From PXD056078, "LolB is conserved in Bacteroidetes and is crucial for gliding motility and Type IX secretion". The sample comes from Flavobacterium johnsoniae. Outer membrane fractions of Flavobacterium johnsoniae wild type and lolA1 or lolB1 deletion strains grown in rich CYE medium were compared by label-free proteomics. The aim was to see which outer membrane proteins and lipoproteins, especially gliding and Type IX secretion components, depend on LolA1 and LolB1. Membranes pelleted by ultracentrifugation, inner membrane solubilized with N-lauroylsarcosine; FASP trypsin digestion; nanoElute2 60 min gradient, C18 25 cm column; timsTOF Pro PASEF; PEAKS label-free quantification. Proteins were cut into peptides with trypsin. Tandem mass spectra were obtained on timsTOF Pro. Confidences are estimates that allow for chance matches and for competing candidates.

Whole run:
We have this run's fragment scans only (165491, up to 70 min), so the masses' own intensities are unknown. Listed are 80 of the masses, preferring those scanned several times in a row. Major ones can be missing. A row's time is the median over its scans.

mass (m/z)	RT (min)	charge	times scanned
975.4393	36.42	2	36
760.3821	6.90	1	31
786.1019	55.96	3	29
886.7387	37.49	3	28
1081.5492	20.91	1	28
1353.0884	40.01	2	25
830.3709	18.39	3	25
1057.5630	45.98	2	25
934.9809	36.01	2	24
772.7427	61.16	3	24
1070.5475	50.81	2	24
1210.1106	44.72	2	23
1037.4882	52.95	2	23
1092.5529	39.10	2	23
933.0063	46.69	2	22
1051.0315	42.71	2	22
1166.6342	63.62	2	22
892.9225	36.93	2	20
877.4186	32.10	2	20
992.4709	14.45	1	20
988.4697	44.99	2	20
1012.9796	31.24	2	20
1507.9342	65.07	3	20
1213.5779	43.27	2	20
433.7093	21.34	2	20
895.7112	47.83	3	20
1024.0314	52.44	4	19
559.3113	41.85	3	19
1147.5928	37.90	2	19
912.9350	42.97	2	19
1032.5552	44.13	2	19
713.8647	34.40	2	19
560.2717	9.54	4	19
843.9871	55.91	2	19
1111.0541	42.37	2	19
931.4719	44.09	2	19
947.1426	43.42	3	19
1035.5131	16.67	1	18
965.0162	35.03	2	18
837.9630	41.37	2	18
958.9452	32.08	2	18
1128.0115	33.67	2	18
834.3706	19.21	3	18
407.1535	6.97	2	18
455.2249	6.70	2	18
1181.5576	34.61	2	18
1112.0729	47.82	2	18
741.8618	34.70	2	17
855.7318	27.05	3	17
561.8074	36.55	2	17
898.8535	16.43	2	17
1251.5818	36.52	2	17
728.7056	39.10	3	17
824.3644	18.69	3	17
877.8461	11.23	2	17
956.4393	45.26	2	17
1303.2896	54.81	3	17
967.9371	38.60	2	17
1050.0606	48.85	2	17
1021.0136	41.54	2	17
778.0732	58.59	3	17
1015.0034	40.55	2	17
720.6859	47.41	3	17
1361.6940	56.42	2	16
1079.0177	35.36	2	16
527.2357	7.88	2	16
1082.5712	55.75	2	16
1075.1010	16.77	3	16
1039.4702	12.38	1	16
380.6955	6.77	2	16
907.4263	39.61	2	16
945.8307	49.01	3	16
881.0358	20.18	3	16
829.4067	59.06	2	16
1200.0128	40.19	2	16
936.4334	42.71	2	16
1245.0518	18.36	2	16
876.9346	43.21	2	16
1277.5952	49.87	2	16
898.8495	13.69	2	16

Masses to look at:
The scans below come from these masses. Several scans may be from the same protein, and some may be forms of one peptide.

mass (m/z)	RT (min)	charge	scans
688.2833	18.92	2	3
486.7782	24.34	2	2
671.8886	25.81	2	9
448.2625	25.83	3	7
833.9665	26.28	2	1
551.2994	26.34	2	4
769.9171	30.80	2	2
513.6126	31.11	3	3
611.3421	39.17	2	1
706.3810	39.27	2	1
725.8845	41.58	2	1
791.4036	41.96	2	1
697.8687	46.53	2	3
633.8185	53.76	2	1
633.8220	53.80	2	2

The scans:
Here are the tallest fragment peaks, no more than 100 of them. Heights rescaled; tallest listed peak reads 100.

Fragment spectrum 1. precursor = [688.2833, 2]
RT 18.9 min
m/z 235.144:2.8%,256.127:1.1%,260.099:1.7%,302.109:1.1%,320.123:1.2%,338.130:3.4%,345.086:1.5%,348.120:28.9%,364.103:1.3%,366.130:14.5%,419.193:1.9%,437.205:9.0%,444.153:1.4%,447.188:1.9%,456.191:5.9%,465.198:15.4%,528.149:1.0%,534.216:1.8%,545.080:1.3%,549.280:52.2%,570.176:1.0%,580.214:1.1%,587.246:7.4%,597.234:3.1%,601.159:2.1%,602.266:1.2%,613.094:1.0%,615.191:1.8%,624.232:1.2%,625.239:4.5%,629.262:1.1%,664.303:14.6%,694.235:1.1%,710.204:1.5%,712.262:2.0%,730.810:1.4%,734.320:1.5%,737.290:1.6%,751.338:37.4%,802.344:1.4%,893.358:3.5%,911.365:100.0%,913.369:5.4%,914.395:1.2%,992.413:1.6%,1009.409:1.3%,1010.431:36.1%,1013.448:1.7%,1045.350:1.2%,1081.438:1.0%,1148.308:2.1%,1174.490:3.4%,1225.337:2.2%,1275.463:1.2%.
Candidate peptides:
1. DSYVC(cam)SDPNYR - 0.99
Marked peaks: y4 = 549.28; y5 = 664.30; y6 = 751.34; y7 = 911.37; y7++ = 456.19; y8 = 1010.43; y9++ = 587.25; b3 = 366.13; b4 = 465.20; b5 = 625.24; b6 = 712.26; y6-NH3 = 734.32; y7-H2O = 893.36; y8-H2O = 992.41; b3-H2O = 348.12; b4-H2O = 447.19; a3 = 338.13; a4 = 437.21; a5 = 597.23

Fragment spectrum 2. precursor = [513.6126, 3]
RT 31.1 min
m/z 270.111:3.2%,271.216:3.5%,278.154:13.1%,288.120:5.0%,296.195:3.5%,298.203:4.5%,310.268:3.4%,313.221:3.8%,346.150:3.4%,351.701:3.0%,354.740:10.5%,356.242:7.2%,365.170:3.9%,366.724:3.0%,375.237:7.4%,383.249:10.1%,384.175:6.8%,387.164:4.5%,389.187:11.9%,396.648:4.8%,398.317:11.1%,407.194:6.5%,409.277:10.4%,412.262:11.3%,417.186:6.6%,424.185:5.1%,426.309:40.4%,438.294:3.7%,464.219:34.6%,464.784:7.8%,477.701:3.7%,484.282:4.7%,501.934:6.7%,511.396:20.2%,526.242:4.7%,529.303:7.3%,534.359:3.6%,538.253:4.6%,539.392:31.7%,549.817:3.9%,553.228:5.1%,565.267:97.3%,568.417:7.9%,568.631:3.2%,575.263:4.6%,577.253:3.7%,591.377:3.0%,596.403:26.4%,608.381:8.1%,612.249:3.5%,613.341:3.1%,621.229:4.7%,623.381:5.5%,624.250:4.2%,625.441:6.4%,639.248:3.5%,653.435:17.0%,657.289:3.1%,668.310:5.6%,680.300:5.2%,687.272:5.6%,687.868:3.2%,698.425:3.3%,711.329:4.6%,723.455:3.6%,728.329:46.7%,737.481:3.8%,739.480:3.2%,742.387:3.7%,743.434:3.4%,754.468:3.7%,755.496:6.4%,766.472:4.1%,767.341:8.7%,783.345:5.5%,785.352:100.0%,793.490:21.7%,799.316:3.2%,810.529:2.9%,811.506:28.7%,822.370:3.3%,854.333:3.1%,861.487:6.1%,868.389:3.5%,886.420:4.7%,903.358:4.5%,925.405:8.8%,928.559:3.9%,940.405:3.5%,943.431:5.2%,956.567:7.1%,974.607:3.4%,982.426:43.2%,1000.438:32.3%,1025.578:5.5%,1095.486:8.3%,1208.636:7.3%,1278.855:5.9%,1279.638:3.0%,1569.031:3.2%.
Candidate peptides:
1. KIALIGGTGYTGEMK - 0.99
Marked peaks: y2 = 278.15; y3 = 407.19; y4 = 464.22; y5 = 565.27; y6 = 728.33; y7 = 785.35; y9 = 943.43; y10 = 1000.44; b3 = 313.22; b4 = 426.31; b5 = 539.39; b6 = 596.40; b7 = 653.44; b9 = 811.51; y3-H2O = 389.19; y7-H2O = 767.34; y7-H2O++ = 384.18; y8-H2O = 868.39; y9-H2O = 925.41; y10-H2O = 982.43; y13-H2O = 1279.64; b3-NH3 = 296.20; b4-NH3 = 409.28; b9-H2O = 793.49; b10-H2O = 956.57; b11-H2O++ = 529.30; b14-H2O++ = 687.87; a5 = 511.40; a6 = 568.42; a7 = 625.44; internal-TGE-H2O = 270.11; internal-TGE = 288.12

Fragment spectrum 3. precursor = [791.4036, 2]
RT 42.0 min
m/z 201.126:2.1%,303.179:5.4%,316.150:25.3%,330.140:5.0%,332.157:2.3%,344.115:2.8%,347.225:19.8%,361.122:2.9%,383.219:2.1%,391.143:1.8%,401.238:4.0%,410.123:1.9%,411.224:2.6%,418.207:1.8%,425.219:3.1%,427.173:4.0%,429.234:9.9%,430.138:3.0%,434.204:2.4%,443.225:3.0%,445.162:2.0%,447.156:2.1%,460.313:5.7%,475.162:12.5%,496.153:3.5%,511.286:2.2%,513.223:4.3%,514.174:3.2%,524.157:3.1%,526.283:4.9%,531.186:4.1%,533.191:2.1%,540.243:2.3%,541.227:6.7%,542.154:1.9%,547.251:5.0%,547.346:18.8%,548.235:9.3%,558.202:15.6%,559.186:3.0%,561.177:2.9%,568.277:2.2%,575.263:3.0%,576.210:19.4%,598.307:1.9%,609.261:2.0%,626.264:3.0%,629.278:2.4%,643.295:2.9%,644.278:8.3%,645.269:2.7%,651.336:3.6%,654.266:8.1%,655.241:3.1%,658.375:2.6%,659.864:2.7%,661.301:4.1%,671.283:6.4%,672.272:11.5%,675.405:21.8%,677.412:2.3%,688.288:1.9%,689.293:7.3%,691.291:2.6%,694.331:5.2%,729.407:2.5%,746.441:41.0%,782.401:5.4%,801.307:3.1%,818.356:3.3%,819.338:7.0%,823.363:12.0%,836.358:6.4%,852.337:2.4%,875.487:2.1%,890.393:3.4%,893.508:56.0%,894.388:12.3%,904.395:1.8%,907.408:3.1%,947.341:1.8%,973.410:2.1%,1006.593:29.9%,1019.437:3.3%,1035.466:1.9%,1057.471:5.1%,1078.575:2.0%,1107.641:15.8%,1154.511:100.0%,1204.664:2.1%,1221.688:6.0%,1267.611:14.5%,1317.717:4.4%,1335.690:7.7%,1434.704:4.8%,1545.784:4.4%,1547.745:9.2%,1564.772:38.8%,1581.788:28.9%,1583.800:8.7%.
Candidate peptides:
1. MDNNTLFAQSISLK - 0.99
Marked peaks: y3 = 347.23; y4 = 460.31; y5 = 547.35; y6 = 675.41; y7 = 746.44; y8 = 893.51; y9 = 1006.59; y10 = 1107.64; y11 = 1221.69; b3 = 361.12; b4 = 475.16; b5 = 576.21; b6 = 689.29; b7 = 836.36; b8 = 907.41; b9 = 1035.47; y6-NH3 = 658.38; y7-NH3 = 729.41; y11-NH3 = 1204.66; y12-H2O = 1317.72; b5-H2O = 558.20; b5-NH3 = 559.19; b6-H2O = 671.28; b6-NH3 = 672.27; b7-H2O = 818.36; b7-NH3 = 819.34; a6 = 661.30; precursor-H2O++ = 782.40; precursor = 1581.79; internal-NNT = 330.14; internal-SISL = 401.24; internal-FAQS = 434.20; internal-NNTL = 443.23
Looks chimeric with: SLDLPYAEFEDQR, charge 2, m/z 791.88; its peaks: y2 = 303.18; b3 = 316.15; y3 = 418.21; b4 = 429.23; y4 = 547.25; y6 = 823.36; y9 = 1154.51

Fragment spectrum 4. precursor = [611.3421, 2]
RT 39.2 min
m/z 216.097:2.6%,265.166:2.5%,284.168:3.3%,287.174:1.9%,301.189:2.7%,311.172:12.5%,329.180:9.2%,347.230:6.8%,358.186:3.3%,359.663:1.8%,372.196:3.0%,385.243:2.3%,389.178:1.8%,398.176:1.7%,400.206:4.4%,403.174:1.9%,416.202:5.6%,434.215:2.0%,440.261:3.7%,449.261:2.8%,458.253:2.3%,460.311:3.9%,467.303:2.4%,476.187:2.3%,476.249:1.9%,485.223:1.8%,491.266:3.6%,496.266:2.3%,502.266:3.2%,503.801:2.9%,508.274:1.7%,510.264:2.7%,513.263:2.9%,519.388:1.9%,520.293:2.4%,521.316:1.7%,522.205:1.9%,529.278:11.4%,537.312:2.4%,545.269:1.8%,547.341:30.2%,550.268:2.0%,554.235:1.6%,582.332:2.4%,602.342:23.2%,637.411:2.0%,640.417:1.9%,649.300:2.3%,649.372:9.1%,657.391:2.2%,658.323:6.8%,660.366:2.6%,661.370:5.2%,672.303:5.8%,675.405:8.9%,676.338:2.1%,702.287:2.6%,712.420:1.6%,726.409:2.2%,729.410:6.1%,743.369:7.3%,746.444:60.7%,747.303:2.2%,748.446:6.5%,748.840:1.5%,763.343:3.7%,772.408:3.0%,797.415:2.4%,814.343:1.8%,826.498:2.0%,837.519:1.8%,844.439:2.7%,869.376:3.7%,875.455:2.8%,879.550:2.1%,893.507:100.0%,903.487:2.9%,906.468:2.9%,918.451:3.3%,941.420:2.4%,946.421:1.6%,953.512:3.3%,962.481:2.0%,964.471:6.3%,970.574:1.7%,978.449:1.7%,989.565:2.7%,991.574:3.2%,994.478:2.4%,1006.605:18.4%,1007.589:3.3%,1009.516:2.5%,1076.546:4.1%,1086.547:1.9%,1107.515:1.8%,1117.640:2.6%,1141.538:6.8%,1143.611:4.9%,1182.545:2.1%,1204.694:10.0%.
Relative to scan 3, this peptide measures about 360.12 Da lighter. Shared peaks include that scan's y3, y4, y5, y6, y7, y8 and y9.
Candidate peptides:
1. NTLFAQSISLK - 0.99
Marked peaks: y3 = 347.23; y4 = 460.31; y5 = 547.34; y6 = 675.41; y7 = 746.44; y8 = 893.51; y9 = 1006.61; y9++ = 503.80; b2 = 216.10; b3 = 329.18; b4 = 476.25; b8 = 875.46; b9 = 962.48; y5-H2O++ = 265.17; y6-H2O = 657.39; y7-NH3 = 729.41; y9-NH3 = 989.57; b3-H2O = 311.17; b5-H2O = 529.28; b6-NH3 = 658.32; a3 = 301.19; precursor-H2O++ = 602.34

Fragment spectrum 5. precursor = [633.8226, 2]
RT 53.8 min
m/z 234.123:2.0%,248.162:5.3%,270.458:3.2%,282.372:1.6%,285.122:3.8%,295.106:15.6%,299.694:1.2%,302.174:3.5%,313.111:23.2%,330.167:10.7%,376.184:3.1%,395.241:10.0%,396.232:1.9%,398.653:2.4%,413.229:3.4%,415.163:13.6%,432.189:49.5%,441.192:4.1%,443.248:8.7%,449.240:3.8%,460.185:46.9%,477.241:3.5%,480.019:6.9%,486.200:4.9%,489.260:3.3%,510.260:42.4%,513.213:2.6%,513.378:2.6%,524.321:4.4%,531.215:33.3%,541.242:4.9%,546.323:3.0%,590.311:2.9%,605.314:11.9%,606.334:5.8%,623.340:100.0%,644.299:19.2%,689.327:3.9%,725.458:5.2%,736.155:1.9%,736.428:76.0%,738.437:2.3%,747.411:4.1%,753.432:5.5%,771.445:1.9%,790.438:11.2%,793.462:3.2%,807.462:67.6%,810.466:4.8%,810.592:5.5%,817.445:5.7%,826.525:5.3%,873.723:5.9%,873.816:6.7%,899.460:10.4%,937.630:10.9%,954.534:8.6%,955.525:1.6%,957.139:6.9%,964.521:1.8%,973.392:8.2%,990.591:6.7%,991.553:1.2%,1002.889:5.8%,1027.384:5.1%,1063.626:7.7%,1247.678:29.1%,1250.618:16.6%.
Candidate peptides:
1. (pyro)-QSNFAILDFTK - 0.99
Marked peaks: y2 = 248.16; y4 = 510.26; y5 = 623.34; y6 = 736.43; y7 = 807.46; y8 = 954.53; b3 = 313.11; b4 = 460.19; b5 = 531.22; b6 = 644.30; y7-NH3 = 790.44; b3-H2O = 295.11; b5-H2O = 513.21; a3 = 285.12; a4 = 432.19

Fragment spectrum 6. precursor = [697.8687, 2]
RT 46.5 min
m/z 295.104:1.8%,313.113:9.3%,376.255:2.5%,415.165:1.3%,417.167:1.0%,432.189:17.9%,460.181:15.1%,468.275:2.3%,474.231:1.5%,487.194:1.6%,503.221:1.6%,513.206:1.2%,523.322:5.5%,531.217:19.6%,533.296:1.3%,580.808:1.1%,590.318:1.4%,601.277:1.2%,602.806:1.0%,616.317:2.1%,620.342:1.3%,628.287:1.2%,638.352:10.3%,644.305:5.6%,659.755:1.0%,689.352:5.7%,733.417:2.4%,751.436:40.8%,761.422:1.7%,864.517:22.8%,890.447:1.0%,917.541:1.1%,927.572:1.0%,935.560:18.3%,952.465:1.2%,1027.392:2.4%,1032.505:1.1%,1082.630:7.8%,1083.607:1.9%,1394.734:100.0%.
Compared with scan 5, this peptide measures about 128.09 Da heavier. The peaks in common include that scan's b3, b4, b5 and b6. Moved by the same mass: that scan's y2 to 376.26 (y3 here), y4 to 638.35 (y5 here), y5 to 751.44 (y6 here), y6 to 864.52 (y7 here), y7 to 935.56 (y8 here).
Candidate peptides:
1. (pyro)-QSNFAILDFTKK - 0.99
Marked peaks: y3 = 376.26; y4 = 523.32; y5 = 638.35; y6 = 751.44; y7 = 864.52; y8 = 935.56; y8++ = 468.28; y9 = 1082.63; b3 = 313.11; b4 = 460.18; b5 = 531.22; b6 = 644.31; y5-H2O = 620.34; y6-H2O = 733.42; y8-H2O = 917.54; y9-NH3++ = 533.30; y10-NH3++ = 590.32; b3-H2O = 295.10; b5-H2O = 513.21; a4 = 432.19; a5 = 503.22; precursor-NH3++ = 689.35; precursor = 1394.73

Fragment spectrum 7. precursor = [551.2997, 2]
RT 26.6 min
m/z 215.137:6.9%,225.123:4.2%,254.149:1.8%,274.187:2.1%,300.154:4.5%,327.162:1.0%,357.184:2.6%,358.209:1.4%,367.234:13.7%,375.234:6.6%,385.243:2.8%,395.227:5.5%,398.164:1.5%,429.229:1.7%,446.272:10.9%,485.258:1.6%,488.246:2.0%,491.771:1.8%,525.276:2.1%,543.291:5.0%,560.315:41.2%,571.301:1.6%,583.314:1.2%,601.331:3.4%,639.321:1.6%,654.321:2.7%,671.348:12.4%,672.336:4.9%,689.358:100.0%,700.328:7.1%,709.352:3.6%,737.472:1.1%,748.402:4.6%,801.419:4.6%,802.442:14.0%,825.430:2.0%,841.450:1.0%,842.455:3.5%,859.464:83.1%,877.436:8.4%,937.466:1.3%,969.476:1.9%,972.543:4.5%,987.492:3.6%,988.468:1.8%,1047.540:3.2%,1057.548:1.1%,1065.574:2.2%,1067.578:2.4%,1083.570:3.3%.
Candidate peptides:
1. ELGIENATVR - 0.99
Marked peaks: y2 = 274.19; y3 = 375.23; y4 = 446.27; y5 = 560.32; y6 = 689.36; y7 = 802.44; y8 = 859.46; y9 = 972.54; b3 = 300.15; y3-NH3 = 358.21; y5-NH3 = 543.29; y6-H2O = 671.35; y6-NH3 = 672.34; y8-H2O = 841.45; b2-H2O = 225.12; b4-H2O = 395.23; b7-H2O = 709.35; a2 = 215.14

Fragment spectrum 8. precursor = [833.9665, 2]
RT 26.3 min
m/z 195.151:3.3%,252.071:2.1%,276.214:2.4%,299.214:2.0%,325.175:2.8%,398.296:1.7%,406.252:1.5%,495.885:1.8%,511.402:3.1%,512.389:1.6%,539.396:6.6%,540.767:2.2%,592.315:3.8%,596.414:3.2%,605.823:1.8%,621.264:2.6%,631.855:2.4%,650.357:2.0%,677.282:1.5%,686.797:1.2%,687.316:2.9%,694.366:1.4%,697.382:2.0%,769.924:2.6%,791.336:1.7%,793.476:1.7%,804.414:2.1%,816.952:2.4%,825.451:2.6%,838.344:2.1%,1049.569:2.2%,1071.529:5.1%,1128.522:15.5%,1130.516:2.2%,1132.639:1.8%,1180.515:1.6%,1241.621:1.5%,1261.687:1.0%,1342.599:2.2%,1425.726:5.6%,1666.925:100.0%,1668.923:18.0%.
Compared with scan 2, the neutral mass is about 128.10 Da heavier. The peaks in common include that scan's b5 and b6. Shifted by that mass: that scan's y2 to 406.25 (y3 here), y4 to 592.32 (y5 here), y9 to 1071.53 (y10 here), y10 to 1128.52 (y11 here).
Candidate peptides:
1. KIALIGGTGYTGEMKK - 0.99
Marked peaks: y3 = 406.25; y5 = 592.32; y10 = 1071.53; y11 = 1128.52; y12 = 1241.62; y14 = 1425.73; y15++ = 769.92; b5 = 539.40; b6 = 596.41; b12 = 1132.64; b13 = 1261.69; a5 = 511.40; precursor-NH3++ = 825.45; precursor = 1666.93

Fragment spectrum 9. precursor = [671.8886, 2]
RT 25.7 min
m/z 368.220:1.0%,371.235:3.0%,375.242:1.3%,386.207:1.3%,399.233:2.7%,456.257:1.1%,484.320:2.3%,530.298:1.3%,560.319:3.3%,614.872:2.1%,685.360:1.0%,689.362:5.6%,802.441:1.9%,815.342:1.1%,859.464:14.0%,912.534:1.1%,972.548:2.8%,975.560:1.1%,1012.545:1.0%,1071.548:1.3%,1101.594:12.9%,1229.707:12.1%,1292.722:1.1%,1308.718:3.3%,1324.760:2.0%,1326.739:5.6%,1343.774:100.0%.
Compared with scan 7, this peptide measures about 241.18 Da heavier. The peaks in common include that scan's y3, y5, y6, y7, y8 and y9.
Candidate peptides:
1. LKELGIENATVR - 0.99
Marked peaks: y3 = 375.24; y5 = 560.32; y6 = 689.36; y7 = 802.44; y8 = 859.46; y9 = 972.55; y10 = 1101.59; y11 = 1229.71; b3 = 371.24; b4 = 484.32; internal-NATV = 386.21

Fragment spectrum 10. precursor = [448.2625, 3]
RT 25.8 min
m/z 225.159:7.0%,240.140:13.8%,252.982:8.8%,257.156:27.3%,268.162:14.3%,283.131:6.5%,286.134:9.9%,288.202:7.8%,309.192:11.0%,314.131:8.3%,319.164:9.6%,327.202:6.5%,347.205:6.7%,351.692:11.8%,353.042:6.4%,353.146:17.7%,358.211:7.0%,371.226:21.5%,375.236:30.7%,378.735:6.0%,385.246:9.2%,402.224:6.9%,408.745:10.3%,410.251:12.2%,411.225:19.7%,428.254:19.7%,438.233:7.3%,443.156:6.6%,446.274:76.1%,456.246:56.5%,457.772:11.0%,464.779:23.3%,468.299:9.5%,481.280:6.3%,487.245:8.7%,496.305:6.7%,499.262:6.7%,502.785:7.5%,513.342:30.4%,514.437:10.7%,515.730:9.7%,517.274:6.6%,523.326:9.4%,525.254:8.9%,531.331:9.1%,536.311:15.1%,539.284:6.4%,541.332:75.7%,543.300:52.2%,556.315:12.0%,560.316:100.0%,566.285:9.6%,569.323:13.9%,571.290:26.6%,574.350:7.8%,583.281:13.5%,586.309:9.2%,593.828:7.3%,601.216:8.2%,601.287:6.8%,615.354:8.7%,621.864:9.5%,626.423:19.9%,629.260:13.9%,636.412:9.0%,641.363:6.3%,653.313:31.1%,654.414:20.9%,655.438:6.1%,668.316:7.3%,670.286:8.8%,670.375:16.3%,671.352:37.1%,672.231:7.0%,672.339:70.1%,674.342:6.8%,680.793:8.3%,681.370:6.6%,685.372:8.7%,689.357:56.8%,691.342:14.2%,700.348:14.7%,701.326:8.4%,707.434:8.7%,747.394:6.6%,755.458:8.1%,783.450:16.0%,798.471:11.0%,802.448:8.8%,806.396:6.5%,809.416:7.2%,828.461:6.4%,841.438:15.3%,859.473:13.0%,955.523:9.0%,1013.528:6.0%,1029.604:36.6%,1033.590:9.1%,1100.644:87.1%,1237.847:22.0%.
The same neutral mass as scan 9, at another charge and at about the same time. Recurring here: scan 9's b3, y3, y5, y6, y7 and y8.
Candidate peptides:
1. LKELGIENATVR - 0.99
Marked peaks: y3 = 375.24; y4 = 446.27; y5 = 560.32; y6 = 689.36; y7 = 802.45; y8 = 859.47; y11++ = 615.35; b3 = 371.23; b5 = 541.33; b6 = 654.41; b7 = 783.45; y2-NH3 = 257.16; y3-NH3 = 358.21; y4-H2O = 428.25; y6-H2O = 671.35; y6-NH3 = 672.34; y8-H2O = 841.44; y9-NH3 = 955.52; b2-NH3 = 225.16; b5-H2O = 523.33; b6-H2O = 636.41; a5 = 513.34; a6 = 626.42

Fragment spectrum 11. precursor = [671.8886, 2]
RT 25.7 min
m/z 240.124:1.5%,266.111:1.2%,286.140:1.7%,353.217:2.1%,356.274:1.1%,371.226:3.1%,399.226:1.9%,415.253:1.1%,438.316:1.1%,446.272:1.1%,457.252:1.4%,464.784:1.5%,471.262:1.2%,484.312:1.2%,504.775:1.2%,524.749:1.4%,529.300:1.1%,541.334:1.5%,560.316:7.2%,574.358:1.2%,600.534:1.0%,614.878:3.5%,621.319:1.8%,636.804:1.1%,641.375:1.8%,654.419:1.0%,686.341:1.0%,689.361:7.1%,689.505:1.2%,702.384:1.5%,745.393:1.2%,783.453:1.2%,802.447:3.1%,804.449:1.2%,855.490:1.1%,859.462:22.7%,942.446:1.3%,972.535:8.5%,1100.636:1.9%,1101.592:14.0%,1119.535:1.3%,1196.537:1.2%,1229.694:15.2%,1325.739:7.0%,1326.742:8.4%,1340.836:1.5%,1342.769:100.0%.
Same precursor as scan 9 and at about the same time. Shared peaks include scan 9's b4, y5, y6, y7, y8, y9, y10 and y11.
Candidate peptides:
1. LKELGIENATVR - 0.99
Marked peaks: y4 = 446.27; y5 = 560.32; y6 = 689.36; y7 = 802.45; y8 = 859.46; y9 = 972.54; y10 = 1101.59; y11 = 1229.69; b3 = 371.23; b4 = 484.31; b5 = 541.33; b6 = 654.42; b7 = 783.45; b3-H2O = 353.22; precursor = 1342.77

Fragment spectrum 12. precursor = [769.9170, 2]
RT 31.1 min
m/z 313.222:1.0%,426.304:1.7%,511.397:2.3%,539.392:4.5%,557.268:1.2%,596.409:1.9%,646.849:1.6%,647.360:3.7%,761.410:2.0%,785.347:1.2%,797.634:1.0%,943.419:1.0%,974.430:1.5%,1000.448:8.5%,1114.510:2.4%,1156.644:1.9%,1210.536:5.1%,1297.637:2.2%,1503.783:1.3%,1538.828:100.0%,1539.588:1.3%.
Same neutral mass as scan 2, in a different charge state and at about the same time. Shared peaks include scan 2's b3, b4, b5, b6, y7, y9 and y10.
Candidate peptides:
1. KIALIGGTGYTGEMK - 0.90
Marked peaks: y7 = 785.35; y9 = 943.42; y10 = 1000.45; y11++ = 557.27; y13 = 1297.64; b3 = 313.22; b4 = 426.30; b5 = 539.39; b6 = 596.41; a5 = 511.40; precursor-NH3++ = 761.41; precursor = 1538.83

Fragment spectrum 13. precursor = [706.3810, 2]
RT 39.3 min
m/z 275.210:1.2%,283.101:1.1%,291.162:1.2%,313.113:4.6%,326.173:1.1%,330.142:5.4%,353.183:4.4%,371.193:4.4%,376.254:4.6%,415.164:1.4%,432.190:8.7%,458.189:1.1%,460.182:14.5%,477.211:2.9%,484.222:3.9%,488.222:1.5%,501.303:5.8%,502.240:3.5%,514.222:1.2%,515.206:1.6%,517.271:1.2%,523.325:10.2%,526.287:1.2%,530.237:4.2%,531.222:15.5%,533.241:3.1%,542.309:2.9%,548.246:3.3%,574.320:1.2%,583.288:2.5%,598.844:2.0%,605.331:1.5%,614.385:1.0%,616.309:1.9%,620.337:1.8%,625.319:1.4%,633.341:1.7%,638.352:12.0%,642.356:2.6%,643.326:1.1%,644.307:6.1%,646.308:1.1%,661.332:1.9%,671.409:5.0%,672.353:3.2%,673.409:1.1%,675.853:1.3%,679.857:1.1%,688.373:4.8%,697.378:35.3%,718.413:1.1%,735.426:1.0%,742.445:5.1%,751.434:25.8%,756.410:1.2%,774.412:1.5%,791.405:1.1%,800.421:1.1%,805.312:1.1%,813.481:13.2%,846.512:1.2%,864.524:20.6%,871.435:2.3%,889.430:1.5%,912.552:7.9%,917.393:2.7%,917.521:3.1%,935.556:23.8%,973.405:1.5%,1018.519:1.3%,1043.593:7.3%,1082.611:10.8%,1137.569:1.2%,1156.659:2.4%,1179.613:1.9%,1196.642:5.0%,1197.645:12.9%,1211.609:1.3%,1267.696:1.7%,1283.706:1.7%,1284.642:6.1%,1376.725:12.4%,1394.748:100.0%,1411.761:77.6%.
Compared with scan 6, the neutral mass is about 17.02 Da heavier. Recurring here: that scan's y3, y4, y5, y6, y7, y8 and y9. Moved by the same mass: scan 6's b3 to 330.14, b4 to 477.21, b5 to 548.25, b6 to 661.33.
Candidate peptides:
1. QSNFAILDFTKK - 0.99
Marked peaks: y2 = 275.21; y3 = 376.25; y4 = 523.33; y5 = 638.35; y6 = 751.43; y7 = 864.52; y8 = 935.56; y9 = 1082.61; y10++ = 598.84; y11 = 1283.71; y11++ = 642.36; b3 = 330.14; b4 = 477.21; b5 = 548.25; b6 = 661.33; b7 = 774.41; b8 = 889.43; b10 = 1137.57; b11++ = 633.34; y5-H2O = 620.34; y7-H2O = 846.51; b3-NH3 = 313.11; b4-NH3 = 460.18; b5-H2O = 530.24; b5-NH3 = 531.22; b6-H2O = 643.33; b6-NH3 = 644.31; b7-H2O = 756.41; b8-H2O = 871.44; b9-H2O = 1018.52; precursor-H2O++ = 697.38; precursor = 1411.76

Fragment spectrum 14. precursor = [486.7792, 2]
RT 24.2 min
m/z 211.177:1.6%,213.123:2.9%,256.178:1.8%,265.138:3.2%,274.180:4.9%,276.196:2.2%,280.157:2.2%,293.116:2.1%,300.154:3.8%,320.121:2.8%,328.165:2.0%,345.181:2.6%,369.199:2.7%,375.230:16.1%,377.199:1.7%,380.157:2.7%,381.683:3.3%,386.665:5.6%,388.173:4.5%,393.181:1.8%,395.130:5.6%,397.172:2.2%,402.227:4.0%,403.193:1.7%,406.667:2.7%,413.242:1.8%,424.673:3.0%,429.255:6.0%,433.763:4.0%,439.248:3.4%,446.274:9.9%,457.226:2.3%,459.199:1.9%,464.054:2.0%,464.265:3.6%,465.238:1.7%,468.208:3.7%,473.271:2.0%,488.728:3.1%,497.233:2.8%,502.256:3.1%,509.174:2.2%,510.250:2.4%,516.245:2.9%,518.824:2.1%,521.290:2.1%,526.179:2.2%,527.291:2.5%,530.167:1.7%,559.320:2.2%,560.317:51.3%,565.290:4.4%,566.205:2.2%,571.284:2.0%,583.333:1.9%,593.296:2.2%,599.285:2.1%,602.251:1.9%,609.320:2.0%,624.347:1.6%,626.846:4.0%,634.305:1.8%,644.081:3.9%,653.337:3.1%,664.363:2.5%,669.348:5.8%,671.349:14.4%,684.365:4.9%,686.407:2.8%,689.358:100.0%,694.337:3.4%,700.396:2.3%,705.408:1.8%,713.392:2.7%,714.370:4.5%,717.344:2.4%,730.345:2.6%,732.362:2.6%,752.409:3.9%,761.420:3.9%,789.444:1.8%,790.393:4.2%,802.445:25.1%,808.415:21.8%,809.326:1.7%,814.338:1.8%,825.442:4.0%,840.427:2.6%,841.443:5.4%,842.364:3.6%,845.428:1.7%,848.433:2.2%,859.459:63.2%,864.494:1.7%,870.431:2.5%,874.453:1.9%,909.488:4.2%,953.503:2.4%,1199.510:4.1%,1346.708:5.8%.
Compared with scan 7, this peptide measures about 129.04 Da lighter. Recurring here: that scan's y3, y4, y5, y6, y7 and y8.
Candidate peptides:
1. LGIENATVR - 0.99
Marked peaks: y3 = 375.23; y4 = 446.27; y5 = 560.32; y6 = 689.36; y6++ = 345.18; y7 = 802.45; y8 = 859.46; b4 = 413.24; b5 = 527.29; y2-H2O = 256.18; y6-H2O = 671.35; y8-H2O = 841.44; b5-NH3 = 510.25; internal-GIE = 300.15

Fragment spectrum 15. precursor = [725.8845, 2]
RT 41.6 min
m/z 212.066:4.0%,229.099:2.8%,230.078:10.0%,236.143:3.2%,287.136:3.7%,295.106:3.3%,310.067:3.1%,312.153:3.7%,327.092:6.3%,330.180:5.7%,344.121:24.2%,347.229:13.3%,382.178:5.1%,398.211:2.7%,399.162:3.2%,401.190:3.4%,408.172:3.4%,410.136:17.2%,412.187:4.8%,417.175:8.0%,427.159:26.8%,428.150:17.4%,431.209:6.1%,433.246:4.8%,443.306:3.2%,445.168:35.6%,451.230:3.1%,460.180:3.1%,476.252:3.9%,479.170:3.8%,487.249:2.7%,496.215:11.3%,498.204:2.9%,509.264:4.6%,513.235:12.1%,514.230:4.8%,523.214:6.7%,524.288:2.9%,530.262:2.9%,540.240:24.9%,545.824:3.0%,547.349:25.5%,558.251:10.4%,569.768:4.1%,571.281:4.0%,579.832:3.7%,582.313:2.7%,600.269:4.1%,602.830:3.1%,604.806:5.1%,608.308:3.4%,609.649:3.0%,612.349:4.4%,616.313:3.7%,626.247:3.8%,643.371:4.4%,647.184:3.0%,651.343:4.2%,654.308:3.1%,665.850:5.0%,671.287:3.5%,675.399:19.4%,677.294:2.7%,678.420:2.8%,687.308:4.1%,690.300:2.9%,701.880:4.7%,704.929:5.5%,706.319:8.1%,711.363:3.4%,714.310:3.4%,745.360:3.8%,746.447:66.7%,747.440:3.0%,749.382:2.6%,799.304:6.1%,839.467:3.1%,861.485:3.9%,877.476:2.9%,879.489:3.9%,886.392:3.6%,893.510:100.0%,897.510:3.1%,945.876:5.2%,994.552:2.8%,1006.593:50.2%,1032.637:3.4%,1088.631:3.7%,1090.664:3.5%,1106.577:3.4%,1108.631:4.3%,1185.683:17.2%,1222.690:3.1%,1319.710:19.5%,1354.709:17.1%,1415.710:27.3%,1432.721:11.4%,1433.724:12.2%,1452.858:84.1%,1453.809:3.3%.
Compared with scan 3, the neutral mass is about 131.04 Da lighter. The peaks in common include that scan's y3, y5, y6, y7, y8 and y9. Shifted by that mass: scan 3's b3 to 230.08 (b2 here), b4 to 344.12 (b3 here), b5 to 445.17 (b4 here), b6 to 558.25 (b5 here).
Candidate peptides:
1. DNNTLFAQSISLK - 0.99
Marked peaks: y3 = 347.23; y5 = 547.35; y6 = 675.40; y7 = 746.45; y8 = 893.51; y9 = 1006.59; b2 = 230.08; b3 = 344.12; b4 = 445.17; b5 = 558.25; y11-NH3++ = 602.83; b2-H2O = 212.07; b3-NH3 = 327.09; b4-H2O = 427.16; b5-H2O = 540.24; b6-H2O = 687.31; a4 = 417.18; internal-AQS = 287.14; internal-TLFA = 433.25; internal-NTLF = 476.25

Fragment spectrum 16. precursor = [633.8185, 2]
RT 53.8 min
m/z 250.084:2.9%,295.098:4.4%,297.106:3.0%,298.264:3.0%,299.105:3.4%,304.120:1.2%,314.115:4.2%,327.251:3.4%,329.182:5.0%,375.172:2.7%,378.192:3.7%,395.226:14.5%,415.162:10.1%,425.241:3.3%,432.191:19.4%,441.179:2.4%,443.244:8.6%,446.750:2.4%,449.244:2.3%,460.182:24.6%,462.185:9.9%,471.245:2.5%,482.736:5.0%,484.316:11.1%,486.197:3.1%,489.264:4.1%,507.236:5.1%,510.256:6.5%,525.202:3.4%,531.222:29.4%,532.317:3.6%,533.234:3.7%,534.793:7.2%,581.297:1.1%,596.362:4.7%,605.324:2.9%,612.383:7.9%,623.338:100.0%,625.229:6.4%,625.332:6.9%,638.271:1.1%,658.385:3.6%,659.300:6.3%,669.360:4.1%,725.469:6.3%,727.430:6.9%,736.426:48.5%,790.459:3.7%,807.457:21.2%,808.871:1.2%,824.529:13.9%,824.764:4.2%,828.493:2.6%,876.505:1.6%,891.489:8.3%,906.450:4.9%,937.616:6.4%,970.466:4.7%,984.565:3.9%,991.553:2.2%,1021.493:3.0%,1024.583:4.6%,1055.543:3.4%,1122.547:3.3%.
Same precursor as scan 5 and at about the same time. Shared peaks include scan 5's b4, b5, y4, y5, y6 and y7.
Candidate peptides:
1. (pyro)-QSNFAILDFTK - 0.99
Marked peaks: y3 = 395.23; y4 = 510.26; y5 = 623.34; y6 = 736.43; y7 = 807.46; y9++ = 534.79; b4 = 460.18; b5 = 531.22; y5-H2O = 605.32; b3-H2O = 295.10; a4 = 432.19
Looks chimeric with: TDLIVIQPLVR, charge 2, m/z 633.89; its peaks: y5 = 612.38; y6 = 725.47; y7 = 824.53; y8 = 937.62

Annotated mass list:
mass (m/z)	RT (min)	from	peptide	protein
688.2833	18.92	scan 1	DSYVC(cam)SDPNYR	pckA
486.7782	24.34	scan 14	LGIENATVR	pckA
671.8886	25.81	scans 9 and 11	LKELGIENATVR	pckA
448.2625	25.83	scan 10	LKELGIENATVR	pckA
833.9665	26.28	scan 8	KIALIGGTGYTGEMKK	pckA
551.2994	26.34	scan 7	ELGIENATVR	pckA
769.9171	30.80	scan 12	KIALIGGTGYTGEMK	pckA
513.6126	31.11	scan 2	KIALIGGTGYTGEMK	pckA
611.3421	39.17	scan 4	NTLFAQSISLK	pckA
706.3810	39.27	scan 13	QSNFAILDFTKK	pckA
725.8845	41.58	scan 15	DNNTLFAQSISLK	pckA
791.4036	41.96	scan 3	MDNNTLFAQSISLK	pckA
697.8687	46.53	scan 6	(pyro)-QSNFAILDFTKK	pckA
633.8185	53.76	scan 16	(pyro)-QSNFAILDFTK	pckA
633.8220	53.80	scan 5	(pyro)-QSNFAILDFTK	pckA

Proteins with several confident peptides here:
- Scans 1, 2, 3, 4, 5, 6, 7, 8, 9, 10, 11, 12, 13, 14, 15 and 16: 11 peptides of Phosphoenolpyruvate carboxykinase (ATP) (pckA, A5FK68). These scans cover residues 1-24, 111-121 and 175-201 of its 534 residues.